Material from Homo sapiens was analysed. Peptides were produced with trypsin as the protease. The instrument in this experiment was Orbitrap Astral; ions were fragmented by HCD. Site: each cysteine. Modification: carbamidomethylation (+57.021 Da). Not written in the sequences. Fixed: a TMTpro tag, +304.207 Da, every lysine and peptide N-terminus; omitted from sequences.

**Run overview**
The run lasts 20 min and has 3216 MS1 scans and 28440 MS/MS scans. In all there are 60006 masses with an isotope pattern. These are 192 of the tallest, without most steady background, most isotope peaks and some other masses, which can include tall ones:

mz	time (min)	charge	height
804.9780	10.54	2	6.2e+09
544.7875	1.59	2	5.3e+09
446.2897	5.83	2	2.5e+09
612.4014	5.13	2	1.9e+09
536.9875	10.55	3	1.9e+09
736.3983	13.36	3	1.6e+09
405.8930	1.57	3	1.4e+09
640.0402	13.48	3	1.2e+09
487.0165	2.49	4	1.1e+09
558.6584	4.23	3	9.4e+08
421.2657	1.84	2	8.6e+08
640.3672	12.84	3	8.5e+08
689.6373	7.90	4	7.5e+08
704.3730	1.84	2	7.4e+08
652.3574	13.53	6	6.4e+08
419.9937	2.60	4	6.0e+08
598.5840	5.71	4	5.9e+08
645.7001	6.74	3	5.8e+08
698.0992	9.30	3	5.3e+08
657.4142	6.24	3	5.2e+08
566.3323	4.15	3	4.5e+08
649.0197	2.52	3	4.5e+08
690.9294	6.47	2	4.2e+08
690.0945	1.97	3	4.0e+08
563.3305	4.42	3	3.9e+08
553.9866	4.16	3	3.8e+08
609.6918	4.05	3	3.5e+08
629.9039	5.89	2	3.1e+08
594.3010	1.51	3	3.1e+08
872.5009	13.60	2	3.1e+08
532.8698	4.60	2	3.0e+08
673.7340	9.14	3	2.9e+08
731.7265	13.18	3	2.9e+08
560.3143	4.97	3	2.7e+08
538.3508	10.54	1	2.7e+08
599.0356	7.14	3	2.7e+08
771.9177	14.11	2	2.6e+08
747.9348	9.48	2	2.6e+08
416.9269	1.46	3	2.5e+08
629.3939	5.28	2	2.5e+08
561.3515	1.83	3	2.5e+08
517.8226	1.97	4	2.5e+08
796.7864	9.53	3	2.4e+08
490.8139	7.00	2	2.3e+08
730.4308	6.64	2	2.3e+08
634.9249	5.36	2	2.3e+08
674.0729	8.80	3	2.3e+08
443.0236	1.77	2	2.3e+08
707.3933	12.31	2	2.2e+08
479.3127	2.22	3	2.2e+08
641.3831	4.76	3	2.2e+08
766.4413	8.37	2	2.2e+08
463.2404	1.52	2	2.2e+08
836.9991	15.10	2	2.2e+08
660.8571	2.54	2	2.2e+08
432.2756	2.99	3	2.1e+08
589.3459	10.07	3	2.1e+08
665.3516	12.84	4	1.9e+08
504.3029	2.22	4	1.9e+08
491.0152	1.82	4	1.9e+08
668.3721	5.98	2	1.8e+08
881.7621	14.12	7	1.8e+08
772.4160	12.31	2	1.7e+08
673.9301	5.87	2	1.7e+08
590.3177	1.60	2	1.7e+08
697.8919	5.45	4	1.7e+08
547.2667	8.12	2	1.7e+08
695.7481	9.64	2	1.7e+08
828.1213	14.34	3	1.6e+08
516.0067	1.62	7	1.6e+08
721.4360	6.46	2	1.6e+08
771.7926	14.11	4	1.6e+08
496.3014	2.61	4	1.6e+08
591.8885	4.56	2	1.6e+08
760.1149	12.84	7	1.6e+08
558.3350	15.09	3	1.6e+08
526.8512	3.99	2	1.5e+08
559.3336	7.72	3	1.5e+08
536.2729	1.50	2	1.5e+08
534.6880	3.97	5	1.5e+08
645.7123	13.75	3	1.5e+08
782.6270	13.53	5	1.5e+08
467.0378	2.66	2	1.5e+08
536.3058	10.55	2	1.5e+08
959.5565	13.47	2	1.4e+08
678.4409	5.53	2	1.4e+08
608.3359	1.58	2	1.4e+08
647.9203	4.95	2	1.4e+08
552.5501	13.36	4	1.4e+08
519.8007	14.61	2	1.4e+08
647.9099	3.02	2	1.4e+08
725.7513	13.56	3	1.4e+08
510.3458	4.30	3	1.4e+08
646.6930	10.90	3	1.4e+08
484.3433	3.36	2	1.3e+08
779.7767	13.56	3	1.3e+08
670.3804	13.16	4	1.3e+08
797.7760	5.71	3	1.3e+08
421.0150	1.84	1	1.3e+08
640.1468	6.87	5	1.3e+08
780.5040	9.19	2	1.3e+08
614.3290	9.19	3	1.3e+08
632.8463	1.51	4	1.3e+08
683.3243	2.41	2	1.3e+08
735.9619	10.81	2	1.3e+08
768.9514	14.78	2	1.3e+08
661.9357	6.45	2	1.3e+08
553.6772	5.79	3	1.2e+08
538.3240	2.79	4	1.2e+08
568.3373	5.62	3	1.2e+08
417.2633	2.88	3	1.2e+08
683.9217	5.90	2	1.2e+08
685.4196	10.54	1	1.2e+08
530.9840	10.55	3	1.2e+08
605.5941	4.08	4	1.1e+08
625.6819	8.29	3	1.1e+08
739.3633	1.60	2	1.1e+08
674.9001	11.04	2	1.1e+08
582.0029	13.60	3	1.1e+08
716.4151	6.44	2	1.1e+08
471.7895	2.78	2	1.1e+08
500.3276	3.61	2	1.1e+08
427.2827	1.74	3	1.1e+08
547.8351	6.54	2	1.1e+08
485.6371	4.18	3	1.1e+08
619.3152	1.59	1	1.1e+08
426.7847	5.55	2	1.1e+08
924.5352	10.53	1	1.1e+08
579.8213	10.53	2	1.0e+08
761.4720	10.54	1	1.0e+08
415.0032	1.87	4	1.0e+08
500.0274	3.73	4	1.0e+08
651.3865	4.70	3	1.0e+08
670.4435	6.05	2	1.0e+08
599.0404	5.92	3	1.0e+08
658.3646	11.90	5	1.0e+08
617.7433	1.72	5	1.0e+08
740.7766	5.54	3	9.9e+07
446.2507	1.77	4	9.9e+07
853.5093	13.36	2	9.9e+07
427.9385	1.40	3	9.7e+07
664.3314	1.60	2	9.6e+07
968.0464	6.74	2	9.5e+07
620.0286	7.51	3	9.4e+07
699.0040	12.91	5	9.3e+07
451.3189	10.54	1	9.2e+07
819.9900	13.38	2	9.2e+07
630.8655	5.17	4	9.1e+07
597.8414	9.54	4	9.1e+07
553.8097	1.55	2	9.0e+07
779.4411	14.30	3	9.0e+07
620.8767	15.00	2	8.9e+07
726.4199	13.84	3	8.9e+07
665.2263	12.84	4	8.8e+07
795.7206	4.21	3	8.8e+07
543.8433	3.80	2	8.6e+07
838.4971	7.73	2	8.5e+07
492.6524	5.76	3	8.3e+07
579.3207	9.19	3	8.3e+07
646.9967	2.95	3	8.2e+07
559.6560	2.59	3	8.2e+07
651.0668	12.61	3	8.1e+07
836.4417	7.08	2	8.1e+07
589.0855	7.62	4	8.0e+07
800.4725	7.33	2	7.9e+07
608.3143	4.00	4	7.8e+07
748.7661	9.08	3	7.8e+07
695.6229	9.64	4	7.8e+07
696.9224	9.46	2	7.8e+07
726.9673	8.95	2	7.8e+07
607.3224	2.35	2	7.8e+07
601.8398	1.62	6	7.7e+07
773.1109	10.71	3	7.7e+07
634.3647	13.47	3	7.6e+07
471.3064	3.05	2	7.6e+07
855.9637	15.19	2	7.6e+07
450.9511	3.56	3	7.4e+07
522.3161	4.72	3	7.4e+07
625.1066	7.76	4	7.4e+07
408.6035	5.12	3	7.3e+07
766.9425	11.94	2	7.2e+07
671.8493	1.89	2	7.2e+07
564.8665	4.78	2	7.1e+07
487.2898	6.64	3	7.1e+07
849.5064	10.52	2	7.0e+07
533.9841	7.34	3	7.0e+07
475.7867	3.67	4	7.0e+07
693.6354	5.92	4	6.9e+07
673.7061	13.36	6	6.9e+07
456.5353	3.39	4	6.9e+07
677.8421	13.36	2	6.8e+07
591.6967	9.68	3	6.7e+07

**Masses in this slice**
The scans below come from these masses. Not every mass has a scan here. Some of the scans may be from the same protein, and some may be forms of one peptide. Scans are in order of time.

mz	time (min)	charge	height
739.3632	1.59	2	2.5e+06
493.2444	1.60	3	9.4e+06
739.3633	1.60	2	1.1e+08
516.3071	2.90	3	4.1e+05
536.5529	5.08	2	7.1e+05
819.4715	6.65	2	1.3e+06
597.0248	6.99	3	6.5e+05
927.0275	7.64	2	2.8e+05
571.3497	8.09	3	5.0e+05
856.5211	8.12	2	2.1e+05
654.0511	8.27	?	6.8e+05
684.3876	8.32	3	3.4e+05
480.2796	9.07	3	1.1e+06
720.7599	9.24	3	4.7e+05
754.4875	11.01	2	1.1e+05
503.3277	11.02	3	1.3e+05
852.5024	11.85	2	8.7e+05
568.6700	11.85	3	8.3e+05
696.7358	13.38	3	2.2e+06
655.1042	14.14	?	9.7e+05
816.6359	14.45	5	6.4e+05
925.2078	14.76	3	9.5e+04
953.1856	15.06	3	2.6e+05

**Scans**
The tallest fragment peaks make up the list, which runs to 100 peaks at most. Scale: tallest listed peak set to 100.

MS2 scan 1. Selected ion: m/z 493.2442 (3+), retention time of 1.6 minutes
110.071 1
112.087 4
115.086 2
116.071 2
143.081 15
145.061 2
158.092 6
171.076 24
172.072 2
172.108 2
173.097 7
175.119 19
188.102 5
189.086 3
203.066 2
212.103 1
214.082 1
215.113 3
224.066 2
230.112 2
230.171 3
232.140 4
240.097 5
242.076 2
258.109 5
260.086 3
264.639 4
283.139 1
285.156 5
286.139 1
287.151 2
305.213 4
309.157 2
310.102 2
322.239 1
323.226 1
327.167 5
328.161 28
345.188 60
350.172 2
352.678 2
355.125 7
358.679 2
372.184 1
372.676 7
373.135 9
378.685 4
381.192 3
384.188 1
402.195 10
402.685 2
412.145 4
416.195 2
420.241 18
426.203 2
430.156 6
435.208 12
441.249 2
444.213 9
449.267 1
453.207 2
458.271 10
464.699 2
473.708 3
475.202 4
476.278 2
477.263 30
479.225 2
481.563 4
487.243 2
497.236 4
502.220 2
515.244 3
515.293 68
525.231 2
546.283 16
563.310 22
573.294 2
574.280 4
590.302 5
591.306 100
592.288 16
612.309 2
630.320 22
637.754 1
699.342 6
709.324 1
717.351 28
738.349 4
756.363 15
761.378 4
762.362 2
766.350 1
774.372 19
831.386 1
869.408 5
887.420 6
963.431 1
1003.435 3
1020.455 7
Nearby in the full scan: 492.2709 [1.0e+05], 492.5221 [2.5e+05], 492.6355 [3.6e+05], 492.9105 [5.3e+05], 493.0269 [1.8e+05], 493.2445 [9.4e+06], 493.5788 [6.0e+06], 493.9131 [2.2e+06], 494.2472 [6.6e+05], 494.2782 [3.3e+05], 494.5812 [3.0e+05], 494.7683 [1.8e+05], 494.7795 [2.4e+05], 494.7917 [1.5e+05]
Proposed peptides:
1. DGNP[Oxidation]GSDGLP[Oxidation]GR (fairly confident, 90%)
Source protein: Collagen alpha-1(III) chain (COL3A1, P02461)
Annotated peaks:
| m/z | ion |
|---|---|
| 175.119 | y(1) +R |
| 232.140 | y(2) +G |
| 345.188 | y(3) +P[Oxidation] |
| 173.097 | y(3)^2+ |
| 458.271 | y(4) +L |
| 515.293 | y(5) +G |
| 630.320 | y(6) +D |
| 717.351 | y(7) +S |
| 774.372 | y(8) +G |
| 887.420 | y(9) +P[Oxidation] |
| 444.213 | y(9)^2+ |
| 420.241 | b(1) +D |
| 477.263 | b(2) +G |
| 591.306 | b(3) +N |
| 761.378 | b(5) +P[Oxidation]G |
| 963.431 | b(7) +SD |
| 1020.455 | b(8) +G |
| 158.092 | y(1)-NH3 |
| 215.113 | y(2)-NH3 |
| 328.161 | y(3)-NH3 |
| 441.249 | y(4)-NH3 |
| 612.309 | y(6)-H2O |
| 699.342 | y(7)-H2O |
| 350.172 | y(7)-H2O^2+ |
| 756.363 | y(8)-H2O |
| 378.685 | y(8)-H2O^2+ |
| 869.408 | y(9)-H2O |
| 435.208 | y(9)-H2O^2+ |
| 573.294 | b(3)-H2O |
| 574.280 | b(3)-NH3 |
| 831.386 | b(6)-NH3 |
| 1003.435 | b(8)-NH3 |
| 449.267 | a(2) |
| 563.310 | a(3) |
| 487.243 | precursor-H2O^3+ |
| 143.081 | P[Oxidation]G-CO internal |
| 145.061 | GS internal |
| 171.076 | P[Oxidation]G internal |
| 172.072 | GN internal |
| 203.066 | SD internal |
| 240.097 | P[Oxidation]GS-H2O internal |
| 242.076 | GSD-H2O internal |
| 258.109 | P[Oxidation]GS internal |
| 260.086 | GSD internal |
| 286.139 | DGL internal |
| 373.135 | P[Oxidation]GSD internal |
| 430.156 | P[Oxidation]GSDG internal |
| 112.087 | R-NH3 immonium |
| 305.213 | tag ion |

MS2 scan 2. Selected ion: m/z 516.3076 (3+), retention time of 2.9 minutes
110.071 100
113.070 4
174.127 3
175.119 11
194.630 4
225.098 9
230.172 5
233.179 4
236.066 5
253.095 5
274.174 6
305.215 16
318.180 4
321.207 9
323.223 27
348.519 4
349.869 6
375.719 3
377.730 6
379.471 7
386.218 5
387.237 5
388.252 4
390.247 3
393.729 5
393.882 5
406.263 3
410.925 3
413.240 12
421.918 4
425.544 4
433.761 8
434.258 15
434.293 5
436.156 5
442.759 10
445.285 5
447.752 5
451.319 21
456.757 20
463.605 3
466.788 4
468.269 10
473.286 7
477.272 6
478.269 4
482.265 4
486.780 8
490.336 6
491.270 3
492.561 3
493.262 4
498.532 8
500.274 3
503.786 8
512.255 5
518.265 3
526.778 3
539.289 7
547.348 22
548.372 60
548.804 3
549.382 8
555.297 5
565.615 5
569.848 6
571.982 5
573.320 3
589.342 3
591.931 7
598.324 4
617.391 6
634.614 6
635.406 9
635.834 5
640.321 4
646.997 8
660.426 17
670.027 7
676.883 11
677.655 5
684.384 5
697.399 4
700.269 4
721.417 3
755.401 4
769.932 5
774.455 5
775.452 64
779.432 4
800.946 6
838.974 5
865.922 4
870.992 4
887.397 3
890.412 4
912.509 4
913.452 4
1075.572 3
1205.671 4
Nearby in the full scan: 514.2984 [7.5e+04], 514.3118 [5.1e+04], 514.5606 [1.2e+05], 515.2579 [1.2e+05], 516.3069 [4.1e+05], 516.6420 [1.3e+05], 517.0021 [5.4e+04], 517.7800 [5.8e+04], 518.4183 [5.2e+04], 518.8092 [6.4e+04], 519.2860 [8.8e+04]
Proposed peptides:
1. ELIDHSPK (confident, 99%)
Source protein: NADH dehydrogenase [ubiquinone] 1 beta subcomplex subunit 5, mitochondrial (NDUFB5, O43674)
Annotated peaks:
| m/z | ion |
|---|---|
| 451.319 | y(1) +K |
| 548.372 | y(2) +P |
| 635.406 | y(3) +S |
| 434.258 | b(1) +E |
| 547.348 | b(2) +L |
| 660.426 | b(3) +I |
| 775.452 | b(4) +D |
| 912.509 | b(5) +H |
| 456.757 | b(5)^2+ |
| 500.274 | b(6)^2+ +S |
| 548.804 | b(7)^2+ +P |
| 434.293 | y(1)-NH3 |
| 617.391 | y(3)-H2O |
| 377.730 | y(4)-H2O^2+ |
| 447.752 | b(5)-H2O^2+ |
| 491.270 | b(6)-H2O^2+ |
| 406.263 | a(1) |
| 225.098 | HS internal |
| 253.095 | DH internal |
| 110.071 | H immonium |
| 305.215 | tag ion |

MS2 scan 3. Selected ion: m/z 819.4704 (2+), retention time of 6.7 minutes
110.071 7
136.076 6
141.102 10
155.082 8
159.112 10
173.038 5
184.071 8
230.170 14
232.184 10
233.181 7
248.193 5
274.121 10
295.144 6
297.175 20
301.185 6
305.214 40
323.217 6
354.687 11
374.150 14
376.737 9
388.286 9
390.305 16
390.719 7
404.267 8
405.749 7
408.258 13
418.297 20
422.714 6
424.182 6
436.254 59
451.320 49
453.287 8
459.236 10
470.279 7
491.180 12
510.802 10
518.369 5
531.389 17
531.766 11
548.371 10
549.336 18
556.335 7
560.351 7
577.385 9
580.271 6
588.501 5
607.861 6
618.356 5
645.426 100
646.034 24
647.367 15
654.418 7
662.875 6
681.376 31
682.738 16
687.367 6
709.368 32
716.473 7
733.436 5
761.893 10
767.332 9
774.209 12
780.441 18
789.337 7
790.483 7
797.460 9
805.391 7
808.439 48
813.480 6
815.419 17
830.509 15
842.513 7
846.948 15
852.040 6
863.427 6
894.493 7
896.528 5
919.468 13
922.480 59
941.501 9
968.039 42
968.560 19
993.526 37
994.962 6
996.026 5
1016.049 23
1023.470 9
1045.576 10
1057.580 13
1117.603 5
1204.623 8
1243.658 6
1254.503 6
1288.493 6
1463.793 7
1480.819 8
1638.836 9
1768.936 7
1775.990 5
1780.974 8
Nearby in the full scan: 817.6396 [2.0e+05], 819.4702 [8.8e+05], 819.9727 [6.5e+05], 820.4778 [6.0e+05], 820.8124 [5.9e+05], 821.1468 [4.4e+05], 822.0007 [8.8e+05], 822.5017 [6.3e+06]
Proposed peptides:
1. MLCVNAPPK (confident, 99%)
Source protein: Protein FAM98A (FAM98A, Q8NCA5)
Annotated peaks:
| m/z | ion |
|---|---|
| 451.320 | y(1) +K |
| 548.371 | y(2) +P |
| 645.426 | y(3) +P |
| 716.473 | y(4) +A |
| 830.509 | y(5) +N |
| 436.254 | b(1) +M |
| 549.336 | b(2) +L |
| 709.368 | b(3) +C |
| 808.439 | b(4) +V |
| 922.480 | b(5) +N |
| 993.526 | b(6) +A |
| 813.480 | y(5)-NH3 |
| 408.258 | a(1) |
| 681.376 | a(3) |
| 780.441 | a(4) |
| 374.150 | CVN internal |
| 305.214 | tag ion |

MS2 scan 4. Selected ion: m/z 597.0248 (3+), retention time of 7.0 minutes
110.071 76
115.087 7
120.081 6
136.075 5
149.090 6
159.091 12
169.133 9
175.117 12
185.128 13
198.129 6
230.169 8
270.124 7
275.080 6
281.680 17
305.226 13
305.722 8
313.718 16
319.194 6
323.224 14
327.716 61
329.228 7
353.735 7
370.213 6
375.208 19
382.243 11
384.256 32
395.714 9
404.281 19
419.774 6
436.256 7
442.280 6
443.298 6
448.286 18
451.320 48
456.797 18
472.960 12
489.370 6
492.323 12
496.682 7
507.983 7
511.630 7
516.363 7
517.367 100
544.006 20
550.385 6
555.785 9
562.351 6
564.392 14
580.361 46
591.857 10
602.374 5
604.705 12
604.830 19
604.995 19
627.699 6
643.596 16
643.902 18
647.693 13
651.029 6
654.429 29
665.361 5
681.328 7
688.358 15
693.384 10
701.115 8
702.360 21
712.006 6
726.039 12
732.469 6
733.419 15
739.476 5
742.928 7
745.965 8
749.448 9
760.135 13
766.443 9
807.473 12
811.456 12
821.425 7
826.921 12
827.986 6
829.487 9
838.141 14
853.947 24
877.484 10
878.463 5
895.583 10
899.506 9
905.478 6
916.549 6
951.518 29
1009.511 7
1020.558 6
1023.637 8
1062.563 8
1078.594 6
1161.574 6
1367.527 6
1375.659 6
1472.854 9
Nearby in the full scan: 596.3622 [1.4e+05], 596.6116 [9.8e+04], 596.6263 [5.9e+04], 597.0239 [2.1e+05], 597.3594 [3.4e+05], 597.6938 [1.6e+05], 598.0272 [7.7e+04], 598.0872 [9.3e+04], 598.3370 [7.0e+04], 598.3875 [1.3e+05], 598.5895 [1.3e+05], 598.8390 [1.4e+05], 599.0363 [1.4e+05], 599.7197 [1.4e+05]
Proposed peptides:
1. VIHLAGQWEK (confident, 99%)
Source protein: Coiled-coil domain-containing protein 22 (CCDC22, O60826)
Annotated peaks:
| m/z | ion |
|---|---|
| 451.320 | y(1) +K |
| 580.361 | y(2) +E |
| 766.443 | y(3) +W |
| 951.518 | y(5) +GQ |
| 693.384 | y(9)^2+ |
| 404.281 | b(1) +V |
| 517.367 | b(2) +I |
| 654.429 | b(3) +H |
| 327.716 | b(3)^2+ |
| 384.256 | b(4)^2+ +L |
| 419.774 | b(5)^2+ +A |
| 895.583 | b(6) +G |
| 448.286 | b(6)^2+ |
| 1023.637 | b(7) +Q |
| 562.351 | y(2)-H2O |
| 281.680 | y(2)-H2O^2+ |
| 375.208 | y(3)-NH3^2+ |
| 877.484 | y(4)-NH3 |
| 489.370 | a(2) |
| 185.128 | LA internal |
| 110.071 | H immonium |
| 159.091 | W immonium |

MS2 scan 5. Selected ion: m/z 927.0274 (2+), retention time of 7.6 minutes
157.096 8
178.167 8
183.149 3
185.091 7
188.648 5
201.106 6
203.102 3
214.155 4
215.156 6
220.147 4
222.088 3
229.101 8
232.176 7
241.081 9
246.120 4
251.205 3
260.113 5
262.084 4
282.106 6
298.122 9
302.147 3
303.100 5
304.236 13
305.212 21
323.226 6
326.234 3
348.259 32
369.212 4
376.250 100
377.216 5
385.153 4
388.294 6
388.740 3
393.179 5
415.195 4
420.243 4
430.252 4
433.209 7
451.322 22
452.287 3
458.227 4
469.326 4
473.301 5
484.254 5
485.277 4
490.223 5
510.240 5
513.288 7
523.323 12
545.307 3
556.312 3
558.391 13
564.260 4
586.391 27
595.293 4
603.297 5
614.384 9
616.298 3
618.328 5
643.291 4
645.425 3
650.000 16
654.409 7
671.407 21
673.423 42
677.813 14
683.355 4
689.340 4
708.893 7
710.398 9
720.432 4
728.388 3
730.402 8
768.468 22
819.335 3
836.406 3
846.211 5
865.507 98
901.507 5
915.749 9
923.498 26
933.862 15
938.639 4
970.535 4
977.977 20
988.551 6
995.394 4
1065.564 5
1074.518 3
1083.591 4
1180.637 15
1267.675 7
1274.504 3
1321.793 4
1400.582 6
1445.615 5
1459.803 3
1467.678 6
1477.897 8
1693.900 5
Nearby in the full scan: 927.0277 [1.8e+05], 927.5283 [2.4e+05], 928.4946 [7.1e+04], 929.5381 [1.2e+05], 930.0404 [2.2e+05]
Proposed peptides:
1. APLSPMSPPGYK (confident, 99%)
Source protein: Gap junction alpha-1 protein (GJA1, P17302)
Annotated peaks:
| m/z | ion |
|---|---|
| 451.322 | y(1) +K |
| 614.384 | y(2) +Y |
| 671.407 | y(3) +G |
| 768.468 | y(4) +P |
| 865.507 | y(5) +P |
| 1083.591 | y(7) +MS |
| 1180.637 | y(8) +P |
| 1267.675 | y(9) +S |
| 376.250 | b(1) +A |
| 473.301 | b(2) +P |
| 586.391 | b(3) +L |
| 673.423 | b(4) +S |
| 901.507 | b(6) +PM |
| 988.551 | b(7) +S |
| 1065.564 | y(7)-H2O |
| 1459.803 | y(11)-H2O |
| 730.402 | y(11)-H2O^2+ |
| 970.535 | b(7)-H2O |
| 348.259 | a(1) |
| 558.391 | a(3) |
| 645.425 | a(4) |
| 157.096 | SP-CO internal |
| 185.091 | SP internal |
| 201.106 | PM-CO internal |
| 229.101 | PM internal |
| 510.240 | PMSPP internal |

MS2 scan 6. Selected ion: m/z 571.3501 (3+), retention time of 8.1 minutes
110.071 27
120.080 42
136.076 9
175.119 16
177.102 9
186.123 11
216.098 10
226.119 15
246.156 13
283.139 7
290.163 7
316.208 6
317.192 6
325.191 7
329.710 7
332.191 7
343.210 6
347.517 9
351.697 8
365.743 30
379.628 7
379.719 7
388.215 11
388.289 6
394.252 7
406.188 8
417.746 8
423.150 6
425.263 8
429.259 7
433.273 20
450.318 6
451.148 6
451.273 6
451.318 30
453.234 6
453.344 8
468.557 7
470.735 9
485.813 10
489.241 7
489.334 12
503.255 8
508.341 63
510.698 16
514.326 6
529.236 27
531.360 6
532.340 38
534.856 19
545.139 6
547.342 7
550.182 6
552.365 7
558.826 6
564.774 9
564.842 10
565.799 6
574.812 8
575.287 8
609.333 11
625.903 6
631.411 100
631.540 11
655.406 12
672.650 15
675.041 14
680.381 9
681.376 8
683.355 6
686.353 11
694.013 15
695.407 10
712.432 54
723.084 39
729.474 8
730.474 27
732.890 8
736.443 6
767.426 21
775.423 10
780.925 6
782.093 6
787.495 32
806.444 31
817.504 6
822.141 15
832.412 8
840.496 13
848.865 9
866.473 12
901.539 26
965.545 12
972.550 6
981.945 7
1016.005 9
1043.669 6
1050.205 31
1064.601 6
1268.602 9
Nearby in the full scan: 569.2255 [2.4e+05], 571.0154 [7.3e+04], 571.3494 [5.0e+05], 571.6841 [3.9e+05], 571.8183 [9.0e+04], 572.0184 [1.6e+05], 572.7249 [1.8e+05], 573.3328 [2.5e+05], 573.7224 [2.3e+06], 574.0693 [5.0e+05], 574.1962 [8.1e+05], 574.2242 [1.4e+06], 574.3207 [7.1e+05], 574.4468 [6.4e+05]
Proposed peptides:
1. GAVVVGNVGFGK (confident, 99%)
Source protein: Protein TANC1 (TANC1, Q9C0D5)
Annotated peaks:
| m/z | ion |
|---|---|
| 451.318 | y(1) +K |
| 508.341 | y(2) +G |
| 655.406 | y(3) +F |
| 712.432 | y(4) +G |
| 433.273 | b(2) +GA |
| 532.340 | b(3) +V |
| 631.411 | b(4) +V |
| 730.474 | b(5) +V |
| 787.495 | b(6) +G |
| 901.539 | b(7) +N |
| 695.407 | y(4)-NH3 |
| 965.545 | y(7)-NH3 |
| 1064.601 | y(8)-NH3 |
| 514.326 | b(3)-H2O |
| 120.080 | F immonium |

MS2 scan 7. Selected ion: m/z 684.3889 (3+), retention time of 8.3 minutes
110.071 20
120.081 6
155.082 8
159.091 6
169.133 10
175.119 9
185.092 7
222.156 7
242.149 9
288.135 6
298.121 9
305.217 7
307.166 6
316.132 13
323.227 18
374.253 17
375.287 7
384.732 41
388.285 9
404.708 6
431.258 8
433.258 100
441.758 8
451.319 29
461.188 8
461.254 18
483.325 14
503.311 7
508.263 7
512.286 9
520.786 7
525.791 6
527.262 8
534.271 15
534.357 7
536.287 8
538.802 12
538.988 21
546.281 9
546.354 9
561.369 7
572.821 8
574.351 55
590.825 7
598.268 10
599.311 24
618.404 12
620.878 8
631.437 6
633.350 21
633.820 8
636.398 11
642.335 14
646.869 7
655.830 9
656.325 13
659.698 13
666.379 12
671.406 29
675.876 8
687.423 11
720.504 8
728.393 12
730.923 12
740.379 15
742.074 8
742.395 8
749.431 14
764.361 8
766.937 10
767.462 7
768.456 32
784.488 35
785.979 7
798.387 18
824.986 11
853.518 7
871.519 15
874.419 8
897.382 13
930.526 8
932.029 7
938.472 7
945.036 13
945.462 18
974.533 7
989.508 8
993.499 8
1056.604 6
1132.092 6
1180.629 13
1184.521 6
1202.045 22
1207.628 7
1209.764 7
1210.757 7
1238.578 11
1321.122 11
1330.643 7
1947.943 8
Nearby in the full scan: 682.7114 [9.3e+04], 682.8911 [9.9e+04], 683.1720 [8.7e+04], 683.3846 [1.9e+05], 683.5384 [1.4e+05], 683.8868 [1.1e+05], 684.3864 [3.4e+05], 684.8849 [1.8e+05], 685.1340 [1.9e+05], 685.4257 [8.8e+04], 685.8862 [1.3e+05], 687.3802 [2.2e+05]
Against scan 5, the neutral mass is about 198.10 Da heavier. Recurring here: that scan's y(1), y(4) and y(8). Moved by the same mass: that scan's b(1) to 574.351 (b(3) here), b(2) to 671.406 (b(4) here), b(3) to 784.488 (b(5) here), b(4) to 871.519 (b(6) here).
Proposed peptides:
1. PTAPLSPMSPPGYK (confident, 99%)
Source protein: Gap junction alpha-1 protein (GJA1, P17302)
Annotated peaks:
| m/z | ion |
|---|---|
| 451.319 | y(1) +K |
| 768.456 | y(4) +PGY |
| 384.732 | y(4)^2+ |
| 433.258 | y(5)^2+ +P |
| 1180.629 | y(8) +PMS |
| 590.825 | y(8)^2+ |
| 503.311 | b(2) +PT |
| 574.351 | b(3) +A |
| 671.406 | b(4) +P |
| 784.488 | b(5) +L |
| 871.519 | b(6) +S |
| 546.354 | a(3) |
| 298.121 | SPM-H2O internal |
| 316.132 | SPM internal |

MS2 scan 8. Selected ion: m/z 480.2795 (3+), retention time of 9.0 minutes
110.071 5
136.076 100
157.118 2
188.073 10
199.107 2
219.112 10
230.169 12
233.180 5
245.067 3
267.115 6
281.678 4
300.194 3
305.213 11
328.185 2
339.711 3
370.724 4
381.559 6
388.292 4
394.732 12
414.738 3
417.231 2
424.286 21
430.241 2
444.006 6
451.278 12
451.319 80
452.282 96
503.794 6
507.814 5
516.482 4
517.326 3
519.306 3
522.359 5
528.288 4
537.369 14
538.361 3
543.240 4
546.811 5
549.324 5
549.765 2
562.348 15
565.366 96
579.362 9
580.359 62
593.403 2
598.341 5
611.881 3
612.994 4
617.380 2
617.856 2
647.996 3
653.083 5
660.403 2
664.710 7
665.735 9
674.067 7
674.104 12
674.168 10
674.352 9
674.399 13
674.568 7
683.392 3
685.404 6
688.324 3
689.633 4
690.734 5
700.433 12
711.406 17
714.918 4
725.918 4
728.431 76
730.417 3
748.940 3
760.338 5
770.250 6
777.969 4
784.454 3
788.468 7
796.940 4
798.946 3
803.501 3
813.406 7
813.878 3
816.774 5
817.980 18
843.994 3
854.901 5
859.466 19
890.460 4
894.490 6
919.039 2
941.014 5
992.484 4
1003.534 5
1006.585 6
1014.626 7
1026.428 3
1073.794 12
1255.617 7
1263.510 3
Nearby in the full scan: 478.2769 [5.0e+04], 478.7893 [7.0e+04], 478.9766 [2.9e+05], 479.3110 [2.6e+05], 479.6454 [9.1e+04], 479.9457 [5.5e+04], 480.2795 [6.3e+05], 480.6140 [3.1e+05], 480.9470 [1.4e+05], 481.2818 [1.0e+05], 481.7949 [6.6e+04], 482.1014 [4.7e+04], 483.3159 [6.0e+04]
Proposed peptides: unidentified

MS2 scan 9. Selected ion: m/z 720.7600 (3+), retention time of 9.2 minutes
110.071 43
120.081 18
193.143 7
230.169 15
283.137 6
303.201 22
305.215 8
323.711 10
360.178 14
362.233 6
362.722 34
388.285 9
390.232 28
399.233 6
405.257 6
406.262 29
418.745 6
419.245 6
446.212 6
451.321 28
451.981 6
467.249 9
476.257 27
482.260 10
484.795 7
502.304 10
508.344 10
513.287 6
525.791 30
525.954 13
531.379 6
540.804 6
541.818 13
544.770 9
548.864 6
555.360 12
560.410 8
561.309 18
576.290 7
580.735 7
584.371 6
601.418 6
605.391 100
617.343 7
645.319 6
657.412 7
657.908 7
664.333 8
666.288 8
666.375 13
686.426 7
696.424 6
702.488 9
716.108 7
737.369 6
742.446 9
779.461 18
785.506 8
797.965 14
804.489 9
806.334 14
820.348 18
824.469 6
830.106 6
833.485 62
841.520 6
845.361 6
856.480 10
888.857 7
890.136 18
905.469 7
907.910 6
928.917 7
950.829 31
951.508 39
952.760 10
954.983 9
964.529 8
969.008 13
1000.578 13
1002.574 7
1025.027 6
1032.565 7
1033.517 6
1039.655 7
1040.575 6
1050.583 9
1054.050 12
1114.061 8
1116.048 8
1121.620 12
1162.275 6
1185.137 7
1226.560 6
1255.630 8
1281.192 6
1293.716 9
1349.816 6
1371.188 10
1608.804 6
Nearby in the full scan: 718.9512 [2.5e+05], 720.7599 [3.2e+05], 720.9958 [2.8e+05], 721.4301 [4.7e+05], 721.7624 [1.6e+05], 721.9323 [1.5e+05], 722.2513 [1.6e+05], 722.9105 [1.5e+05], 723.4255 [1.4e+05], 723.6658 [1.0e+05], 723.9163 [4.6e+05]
Proposed peptides:
1. TPYLGDVAVVVHPGK (confident, 99%)
Source protein: Dihydropyrimidinase-related protein 5 (DPYSL5, Q9BPU6)
Annotated peaks:
| m/z | ion |
|---|---|
| 451.321 | y(1) +K |
| 508.344 | y(2) +G |
| 605.391 | y(3) +P |
| 303.201 | y(3)^2+ |
| 742.446 | y(4) +H |
| 841.520 | y(5) +V |
| 1039.655 | y(7) +VV |
| 406.262 | b(1) +T |
| 666.375 | b(3) +PY |
| 779.461 | b(4) +L |
| 951.508 | b(6) +GD |
| 1050.583 | b(7) +V |
| 1121.620 | b(8) +A |
| 1032.565 | b(7)-H2O |
| 645.319 | PYLGDV internal |
| 110.071 | H immonium |
| 305.215 | tag ion |

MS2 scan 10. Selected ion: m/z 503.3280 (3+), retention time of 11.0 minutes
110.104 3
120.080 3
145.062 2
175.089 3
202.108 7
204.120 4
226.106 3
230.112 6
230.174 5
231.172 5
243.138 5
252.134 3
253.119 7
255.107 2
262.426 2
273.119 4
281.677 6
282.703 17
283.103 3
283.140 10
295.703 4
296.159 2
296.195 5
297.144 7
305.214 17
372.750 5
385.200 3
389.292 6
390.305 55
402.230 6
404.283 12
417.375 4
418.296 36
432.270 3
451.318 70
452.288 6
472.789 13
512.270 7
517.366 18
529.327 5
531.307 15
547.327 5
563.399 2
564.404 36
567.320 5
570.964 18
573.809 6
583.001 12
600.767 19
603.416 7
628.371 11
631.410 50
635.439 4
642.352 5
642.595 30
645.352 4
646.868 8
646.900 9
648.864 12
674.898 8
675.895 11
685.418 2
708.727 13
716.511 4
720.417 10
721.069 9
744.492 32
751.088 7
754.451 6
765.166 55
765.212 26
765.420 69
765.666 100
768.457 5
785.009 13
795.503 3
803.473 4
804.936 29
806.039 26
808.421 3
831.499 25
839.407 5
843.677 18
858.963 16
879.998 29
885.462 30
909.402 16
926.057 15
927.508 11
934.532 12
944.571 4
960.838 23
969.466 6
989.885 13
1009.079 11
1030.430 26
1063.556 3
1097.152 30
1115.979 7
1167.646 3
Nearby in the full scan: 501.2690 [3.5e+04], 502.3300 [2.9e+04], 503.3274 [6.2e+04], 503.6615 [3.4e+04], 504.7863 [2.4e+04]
Proposed peptides:
1. VLNLEALK (confident, 99%)
Source protein: DENN domain-containing protein 10 (DENND10, Q8TCE6) (or a close relative)
Annotated peaks:
| m/z | ion |
|---|---|
| 451.318 | y(1) +K |
| 564.404 | y(2) +L |
| 282.703 | y(2)^2+ |
| 635.439 | y(3) +A |
| 404.283 | b(1) +V |
| 517.366 | b(2) +L |
| 631.410 | b(3) +N |
| 744.492 | b(4) +L |
| 944.571 | b(6) +EA |
| 603.416 | a(3) |
| 305.214 | tag ion |

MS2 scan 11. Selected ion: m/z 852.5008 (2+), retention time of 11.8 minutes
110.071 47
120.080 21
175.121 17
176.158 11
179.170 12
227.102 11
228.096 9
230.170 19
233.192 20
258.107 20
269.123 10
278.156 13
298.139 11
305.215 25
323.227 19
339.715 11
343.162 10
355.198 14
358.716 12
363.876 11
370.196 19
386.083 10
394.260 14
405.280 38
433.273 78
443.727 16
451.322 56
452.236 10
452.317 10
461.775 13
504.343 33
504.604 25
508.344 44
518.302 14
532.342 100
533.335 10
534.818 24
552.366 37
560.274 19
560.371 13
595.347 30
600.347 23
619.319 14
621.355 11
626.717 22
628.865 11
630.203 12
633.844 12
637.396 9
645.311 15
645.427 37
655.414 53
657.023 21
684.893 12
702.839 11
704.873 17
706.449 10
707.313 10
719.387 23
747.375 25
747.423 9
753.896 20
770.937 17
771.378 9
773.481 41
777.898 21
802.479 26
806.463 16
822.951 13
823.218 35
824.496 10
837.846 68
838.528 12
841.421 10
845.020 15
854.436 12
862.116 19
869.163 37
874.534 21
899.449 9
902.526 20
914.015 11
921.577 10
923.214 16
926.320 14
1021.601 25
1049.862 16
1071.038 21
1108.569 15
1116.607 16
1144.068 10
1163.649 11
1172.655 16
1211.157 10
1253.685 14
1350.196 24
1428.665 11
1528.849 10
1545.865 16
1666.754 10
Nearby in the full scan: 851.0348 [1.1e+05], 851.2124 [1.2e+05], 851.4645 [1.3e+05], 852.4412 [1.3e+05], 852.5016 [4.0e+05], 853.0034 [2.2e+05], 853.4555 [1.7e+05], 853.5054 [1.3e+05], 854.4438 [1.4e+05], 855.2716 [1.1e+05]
Proposed peptides:
1. QVIQEFFGK (confident, 99%)
Source protein: Heat shock 70 kDa protein 13 (HSPA13, P48723)
Annotated peaks:
| m/z | ion |
|---|---|
| 451.322 | y(1) +K |
| 508.344 | y(2) +G |
| 655.414 | y(3) +F |
| 802.479 | y(4) +F |
| 1172.655 | y(7) +IQE |
| 433.273 | b(1) +Q |
| 532.342 | b(2) +V |
| 645.427 | b(3) +I |
| 773.481 | b(4) +Q |
| 902.526 | b(5) +E |
| 1253.685 | b(8) +FFG |
| 637.396 | y(3)-H2O |
| 405.280 | a(1) |
| 504.343 | a(2) |
| 874.534 | a(5) |
| 120.080 | F immonium |
| 305.215 | tag ion |

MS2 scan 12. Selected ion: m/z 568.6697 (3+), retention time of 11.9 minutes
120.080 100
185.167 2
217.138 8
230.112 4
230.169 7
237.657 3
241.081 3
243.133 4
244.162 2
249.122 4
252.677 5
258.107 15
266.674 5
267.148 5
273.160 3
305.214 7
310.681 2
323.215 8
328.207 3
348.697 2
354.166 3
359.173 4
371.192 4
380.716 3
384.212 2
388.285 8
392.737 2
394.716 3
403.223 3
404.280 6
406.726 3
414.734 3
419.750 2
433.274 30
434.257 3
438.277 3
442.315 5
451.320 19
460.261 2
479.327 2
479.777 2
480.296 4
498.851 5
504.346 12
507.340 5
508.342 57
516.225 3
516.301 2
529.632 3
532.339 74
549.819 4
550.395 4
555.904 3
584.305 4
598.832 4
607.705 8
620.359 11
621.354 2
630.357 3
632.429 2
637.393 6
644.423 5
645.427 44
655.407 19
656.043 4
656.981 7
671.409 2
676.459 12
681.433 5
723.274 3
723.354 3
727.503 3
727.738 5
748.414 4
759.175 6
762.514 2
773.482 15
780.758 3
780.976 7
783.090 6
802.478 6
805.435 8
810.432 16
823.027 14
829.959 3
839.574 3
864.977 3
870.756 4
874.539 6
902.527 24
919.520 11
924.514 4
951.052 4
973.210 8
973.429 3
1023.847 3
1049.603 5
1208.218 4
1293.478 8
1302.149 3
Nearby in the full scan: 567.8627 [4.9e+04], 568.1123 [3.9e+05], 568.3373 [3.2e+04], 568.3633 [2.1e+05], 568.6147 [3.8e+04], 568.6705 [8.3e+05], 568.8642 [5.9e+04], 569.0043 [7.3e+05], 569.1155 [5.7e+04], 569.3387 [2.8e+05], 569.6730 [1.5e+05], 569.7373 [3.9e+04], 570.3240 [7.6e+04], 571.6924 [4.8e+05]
Same neutral mass as scan 11, at another charge and at about the same time. Recurring here: scan 11's b(2), b(3), b(4), b(5), y(1), y(2), y(3) and y(4).
Proposed peptides:
1. QVIQEFFGK (confident, 99%)
Source protein: Heat shock 70 kDa protein 13 (HSPA13, P48723)
Annotated peaks:
| m/z | ion |
|---|---|
| 451.320 | y(1) +K |
| 508.342 | y(2) +G |
| 655.407 | y(3) +F |
| 328.207 | y(3)^2+ |
| 802.478 | y(4) +F |
| 433.274 | b(1) +Q |
| 532.339 | b(2) +V |
| 645.427 | b(3) +I |
| 773.482 | b(4) +Q |
| 902.527 | b(5) +E |
| 1049.603 | b(6) +F |
| 504.346 | a(2) |
| 230.112 | QE-CO internal |
| 258.107 | QE internal |
| 371.192 | IQE internal |
| 120.080 | F immonium |
| 305.214 | tag ion |

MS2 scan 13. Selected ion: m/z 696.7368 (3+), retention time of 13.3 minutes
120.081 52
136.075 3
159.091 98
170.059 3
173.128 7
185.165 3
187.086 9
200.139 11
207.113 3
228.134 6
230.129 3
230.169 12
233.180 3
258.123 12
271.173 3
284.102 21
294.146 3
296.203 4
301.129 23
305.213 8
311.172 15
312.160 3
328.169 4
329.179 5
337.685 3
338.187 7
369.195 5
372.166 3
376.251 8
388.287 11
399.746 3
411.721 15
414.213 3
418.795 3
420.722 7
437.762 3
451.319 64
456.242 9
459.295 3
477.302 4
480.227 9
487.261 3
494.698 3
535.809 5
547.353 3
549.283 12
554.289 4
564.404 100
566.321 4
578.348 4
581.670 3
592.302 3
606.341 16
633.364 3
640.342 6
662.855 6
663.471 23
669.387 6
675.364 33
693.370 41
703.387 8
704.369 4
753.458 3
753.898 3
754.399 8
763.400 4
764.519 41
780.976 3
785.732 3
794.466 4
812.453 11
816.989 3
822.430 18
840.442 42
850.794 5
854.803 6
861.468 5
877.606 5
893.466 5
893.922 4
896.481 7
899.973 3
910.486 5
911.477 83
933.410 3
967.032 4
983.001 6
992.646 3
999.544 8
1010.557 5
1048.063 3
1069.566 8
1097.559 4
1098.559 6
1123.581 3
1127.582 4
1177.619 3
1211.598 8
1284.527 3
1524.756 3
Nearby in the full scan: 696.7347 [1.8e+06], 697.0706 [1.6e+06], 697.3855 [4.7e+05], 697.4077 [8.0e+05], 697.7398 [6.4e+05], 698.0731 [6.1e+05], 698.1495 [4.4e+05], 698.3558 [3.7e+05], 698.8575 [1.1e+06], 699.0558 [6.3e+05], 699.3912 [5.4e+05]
Proposed peptides:
1. ATESFAWNITVLK (confident, 99%)
Source protein: Inactive phospholipase C-like protein 1 (PLCL1, Q15111)
Annotated peaks:
| m/z | ion |
|---|---|
| 451.319 | y(1) +K |
| 564.404 | y(2) +L |
| 663.471 | y(3) +V |
| 764.519 | y(4) +T |
| 877.606 | y(5) +I |
| 376.251 | b(1) +A |
| 477.302 | b(2) +T |
| 606.341 | b(3) +E |
| 693.370 | b(4) +S |
| 840.442 | b(5) +F |
| 911.477 | b(6) +A |
| 1097.559 | b(7) +W |
| 1211.598 | b(8) +N |
| 675.364 | b(4)-H2O |
| 822.430 | b(5)-H2O |
| 893.466 | b(6)-H2O |
| 578.348 | a(3) |
| 1069.566 | a(7) |
| 200.139 | NI-CO internal |
| 228.134 | NI internal |
| 230.129 | AW-CO internal |
| 258.123 | AW internal |
| 301.129 | WN internal |
| 311.172 | NIT-H2O internal |
| 329.179 | NIT internal |
| 372.166 | AWN internal |
| 414.213 | WNI internal |
| 120.081 | F immonium |
| 159.091 | W immonium |
| 305.213 | tag ion |

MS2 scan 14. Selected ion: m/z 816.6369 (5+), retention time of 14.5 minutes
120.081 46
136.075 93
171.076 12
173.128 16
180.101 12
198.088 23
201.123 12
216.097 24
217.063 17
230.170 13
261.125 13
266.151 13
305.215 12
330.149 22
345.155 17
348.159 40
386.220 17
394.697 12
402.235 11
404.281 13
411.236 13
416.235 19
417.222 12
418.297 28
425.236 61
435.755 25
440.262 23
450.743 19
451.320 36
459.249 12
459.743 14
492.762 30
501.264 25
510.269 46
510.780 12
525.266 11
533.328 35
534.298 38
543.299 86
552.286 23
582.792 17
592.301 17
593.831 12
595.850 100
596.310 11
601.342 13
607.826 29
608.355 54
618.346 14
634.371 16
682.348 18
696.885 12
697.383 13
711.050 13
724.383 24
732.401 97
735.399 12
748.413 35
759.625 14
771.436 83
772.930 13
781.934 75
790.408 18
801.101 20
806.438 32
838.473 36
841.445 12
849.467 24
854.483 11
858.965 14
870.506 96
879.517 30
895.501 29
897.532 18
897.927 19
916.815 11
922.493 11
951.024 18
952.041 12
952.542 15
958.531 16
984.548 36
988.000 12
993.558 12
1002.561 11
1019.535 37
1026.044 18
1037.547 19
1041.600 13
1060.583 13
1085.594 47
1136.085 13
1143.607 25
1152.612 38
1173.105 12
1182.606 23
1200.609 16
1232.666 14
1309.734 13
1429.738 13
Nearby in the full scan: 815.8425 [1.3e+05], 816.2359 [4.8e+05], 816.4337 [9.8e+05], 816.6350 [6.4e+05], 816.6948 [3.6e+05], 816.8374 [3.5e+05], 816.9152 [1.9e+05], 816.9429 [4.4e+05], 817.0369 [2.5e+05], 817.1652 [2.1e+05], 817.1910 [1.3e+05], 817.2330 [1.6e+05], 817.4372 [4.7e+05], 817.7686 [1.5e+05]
Proposed peptides:
1. LDTNTSTYLM[Oxidation]SLLANDTLNIVASDHRPFTTK isolated at M+2 (confident, 99%)
Source protein: Dihydropyrimidinase-related protein 5 (DPYSL5, Q9BPU6)
Annotated peaks:
| m/z | ion |
|---|---|
| 451.320 | y(1) +K |
| 897.532 | y(5) |
| 595.850 | y(7)^2+ +HR |
| 696.885 | y(9)^2+ +SD |
| 732.401 | y(10)^2+ +A |
| 781.934 | y(11)^2+ +V |
| 838.473 | y(12)^2+ +I |
| 895.501 | y(13)^2+ +N |
| 952.041 | y(14)^2+ +L |
| 1002.561 | y(15)^2+ +T |
| 1152.612 | y(18)^2+ +AND |
| 806.438 | y(19)^3+ +L |
| 418.297 | b(1) +L |
| 533.328 | b(2) +D |
| 634.371 | b(3) +T |
| 748.413 | b(4) +N |
| 849.467 | b(5) +T |
| 1037.547 | b(7) +ST |
| 1200.609 | b(8) +Y |
| 879.517 | y(5)-H2O |
| 440.262 | y(5)-H2O^2+ |
| 772.930 | y(11)-H2O^2+ |
| 993.558 | y(15)-H2O^2+ |
| 1143.607 | y(18)-H2O^2+ |
| 1019.535 | b(7)-H2O |
| 1182.606 | b(8)-H2O |
| 330.149 | LM[Oxidation]S-H2O internal |
| 348.159 | LM[Oxidation]S internal |
| 120.081 | F immonium |
| 136.075 | Y immonium |
| 305.215 | tag ion |
| 697.383 | y(9)^2+ isotope |
| 952.542 | y(14)^2+ isotope |

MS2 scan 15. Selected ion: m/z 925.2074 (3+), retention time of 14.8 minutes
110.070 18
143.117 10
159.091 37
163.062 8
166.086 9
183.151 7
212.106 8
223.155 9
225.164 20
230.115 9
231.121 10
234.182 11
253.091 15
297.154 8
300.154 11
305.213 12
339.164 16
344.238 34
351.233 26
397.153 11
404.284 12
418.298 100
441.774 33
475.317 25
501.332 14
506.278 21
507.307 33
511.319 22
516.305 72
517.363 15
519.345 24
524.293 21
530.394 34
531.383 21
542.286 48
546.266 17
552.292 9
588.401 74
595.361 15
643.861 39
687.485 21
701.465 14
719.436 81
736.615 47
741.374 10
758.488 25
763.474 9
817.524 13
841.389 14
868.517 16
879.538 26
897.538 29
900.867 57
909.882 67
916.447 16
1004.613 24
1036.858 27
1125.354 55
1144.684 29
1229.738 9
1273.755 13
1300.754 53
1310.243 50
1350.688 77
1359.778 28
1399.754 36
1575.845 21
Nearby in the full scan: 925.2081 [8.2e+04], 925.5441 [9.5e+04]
Proposed peptides:
1. LVAVETNLASLENFPIGHLK (leaning, 80%)
Source protein: Toll-like receptor 4 (TLR4, O00206), if the peptide is right
Annotated peaks:
| m/z | ion |
|---|---|
| 701.465 | y(3) +HLK |
| 351.233 | y(3)^2+ |
| 758.488 | y(4) +G |
| 1229.738 | y(8) |
| 418.298 | b(1) +L |
| 517.363 | b(2) +V |
| 588.401 | b(3) +A |
| 687.485 | b(4) +V |
| 1144.684 | b(8) |
| 110.070 | H immonium |
| 305.213 | tag ion |

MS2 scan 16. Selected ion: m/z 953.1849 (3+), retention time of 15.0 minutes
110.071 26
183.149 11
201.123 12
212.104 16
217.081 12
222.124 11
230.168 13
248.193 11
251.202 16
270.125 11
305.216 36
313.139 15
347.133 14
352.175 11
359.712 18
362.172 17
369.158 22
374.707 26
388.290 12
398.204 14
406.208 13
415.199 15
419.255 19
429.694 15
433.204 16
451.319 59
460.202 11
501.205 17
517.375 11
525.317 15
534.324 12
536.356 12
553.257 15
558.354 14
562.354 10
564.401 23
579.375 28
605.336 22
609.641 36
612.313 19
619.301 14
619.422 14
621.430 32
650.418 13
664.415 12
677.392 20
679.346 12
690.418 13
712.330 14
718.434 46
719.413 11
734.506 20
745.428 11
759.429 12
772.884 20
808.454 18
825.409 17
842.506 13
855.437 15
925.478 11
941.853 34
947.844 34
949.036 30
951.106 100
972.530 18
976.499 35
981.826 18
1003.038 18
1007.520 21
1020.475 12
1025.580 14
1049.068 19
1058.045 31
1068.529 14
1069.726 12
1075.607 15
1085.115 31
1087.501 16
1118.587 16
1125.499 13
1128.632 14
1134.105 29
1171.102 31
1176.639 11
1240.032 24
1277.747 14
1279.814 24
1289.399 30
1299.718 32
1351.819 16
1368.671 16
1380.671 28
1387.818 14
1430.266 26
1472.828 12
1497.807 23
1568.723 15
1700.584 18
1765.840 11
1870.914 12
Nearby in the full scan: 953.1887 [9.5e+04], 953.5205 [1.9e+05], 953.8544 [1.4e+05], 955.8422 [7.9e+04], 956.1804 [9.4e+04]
Proposed peptides:
1. NWIEEVTGM[Oxidation]SIGPNFQLGLK (confident, 99%)
Source protein: Calponin-3 (CNN3, Q15417)
Annotated peaks:
| m/z | ion |
|---|---|
| 451.319 | y(1) +K |
| 564.401 | y(2) +L |
| 621.430 | y(3) +G |
| 734.506 | y(4) +L |
| 562.354 | y(7)^2+ +NFQ |
| 1277.747 | y(9) +GP |
| 419.255 | b(1) +N |
| 605.336 | b(2) +W |
| 718.434 | b(3) +I |
| 976.499 | b(5) +EE |
| 1176.639 | b(7) +VT |
| 1380.671 | b(9) +GM[Oxidation] |
| 1118.587 | y(18)-NH3^2+ |
| 690.418 | a(3) |
| 305.216 | tag ion |

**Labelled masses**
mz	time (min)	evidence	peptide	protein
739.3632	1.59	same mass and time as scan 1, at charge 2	DGNP[Oxidation]GSDGLP[Oxidation]GR	COL3A1
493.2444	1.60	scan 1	DGNP[Oxidation]GSDGLP[Oxidation]GR	COL3A1
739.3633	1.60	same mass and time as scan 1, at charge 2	DGNP[Oxidation]GSDGLP[Oxidation]GR	COL3A1
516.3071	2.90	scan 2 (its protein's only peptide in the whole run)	ELIDHSPK	NDUFB5 (rests on one peptide)
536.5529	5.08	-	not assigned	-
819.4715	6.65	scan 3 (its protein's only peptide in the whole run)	MLCVNAPPK	FAM98A (rests on one peptide)
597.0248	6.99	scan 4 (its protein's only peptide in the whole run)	VIHLAGQWEK	CCDC22 (rests on one peptide)
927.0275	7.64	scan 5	APLSPMSPPGYK	GJA1
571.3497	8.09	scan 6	GAVVVGNVGFGK	TANC1
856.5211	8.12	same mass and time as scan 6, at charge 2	GAVVVGNVGFGK	TANC1
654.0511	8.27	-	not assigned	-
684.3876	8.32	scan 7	PTAPLSPMSPPGYK	GJA1
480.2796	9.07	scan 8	not assigned	-
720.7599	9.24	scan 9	TPYLGDVAVVVHPGK	DPYSL5
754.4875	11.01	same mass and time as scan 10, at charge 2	VLNLEALK	DENND10 (or a close relative)
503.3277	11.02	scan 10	VLNLEALK	DENND10 (or a close relative)
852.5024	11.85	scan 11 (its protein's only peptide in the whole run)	QVIQEFFGK	HSPA13 (rests on one peptide)
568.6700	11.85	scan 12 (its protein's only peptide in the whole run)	QVIQEFFGK	HSPA13 (rests on one peptide)
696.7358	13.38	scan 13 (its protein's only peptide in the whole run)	ATESFAWNITVLK	PLCL1 (rests on one peptide)
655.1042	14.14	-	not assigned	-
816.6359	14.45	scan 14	LDTNTSTYLM[Oxidation]SLLANDTLNIVASDHRPFTTK isolated at M+2	DPYSL5
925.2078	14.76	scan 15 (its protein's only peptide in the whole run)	LVAVETNLASLENFPIGHLK (uncertain)	TLR4, if the peptide is right (rests on one peptide)
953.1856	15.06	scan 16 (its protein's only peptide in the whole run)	NWIEEVTGM[Oxidation]SIGPNFQLGLK	CNN3 (rests on one peptide)

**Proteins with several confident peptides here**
- Scans 5 and 7: 2 peptides of Gap junction alpha-1 protein (GJA1, P17302). These scans cover residues 274-287 of its 382 residues.
- Scans 9 and 14: 2 peptides of Dihydropyrimidinase-related protein 5 (DPYSL5, Q9BPU6). These scans cover residues 302-332 and 490-504 of its 564 residues.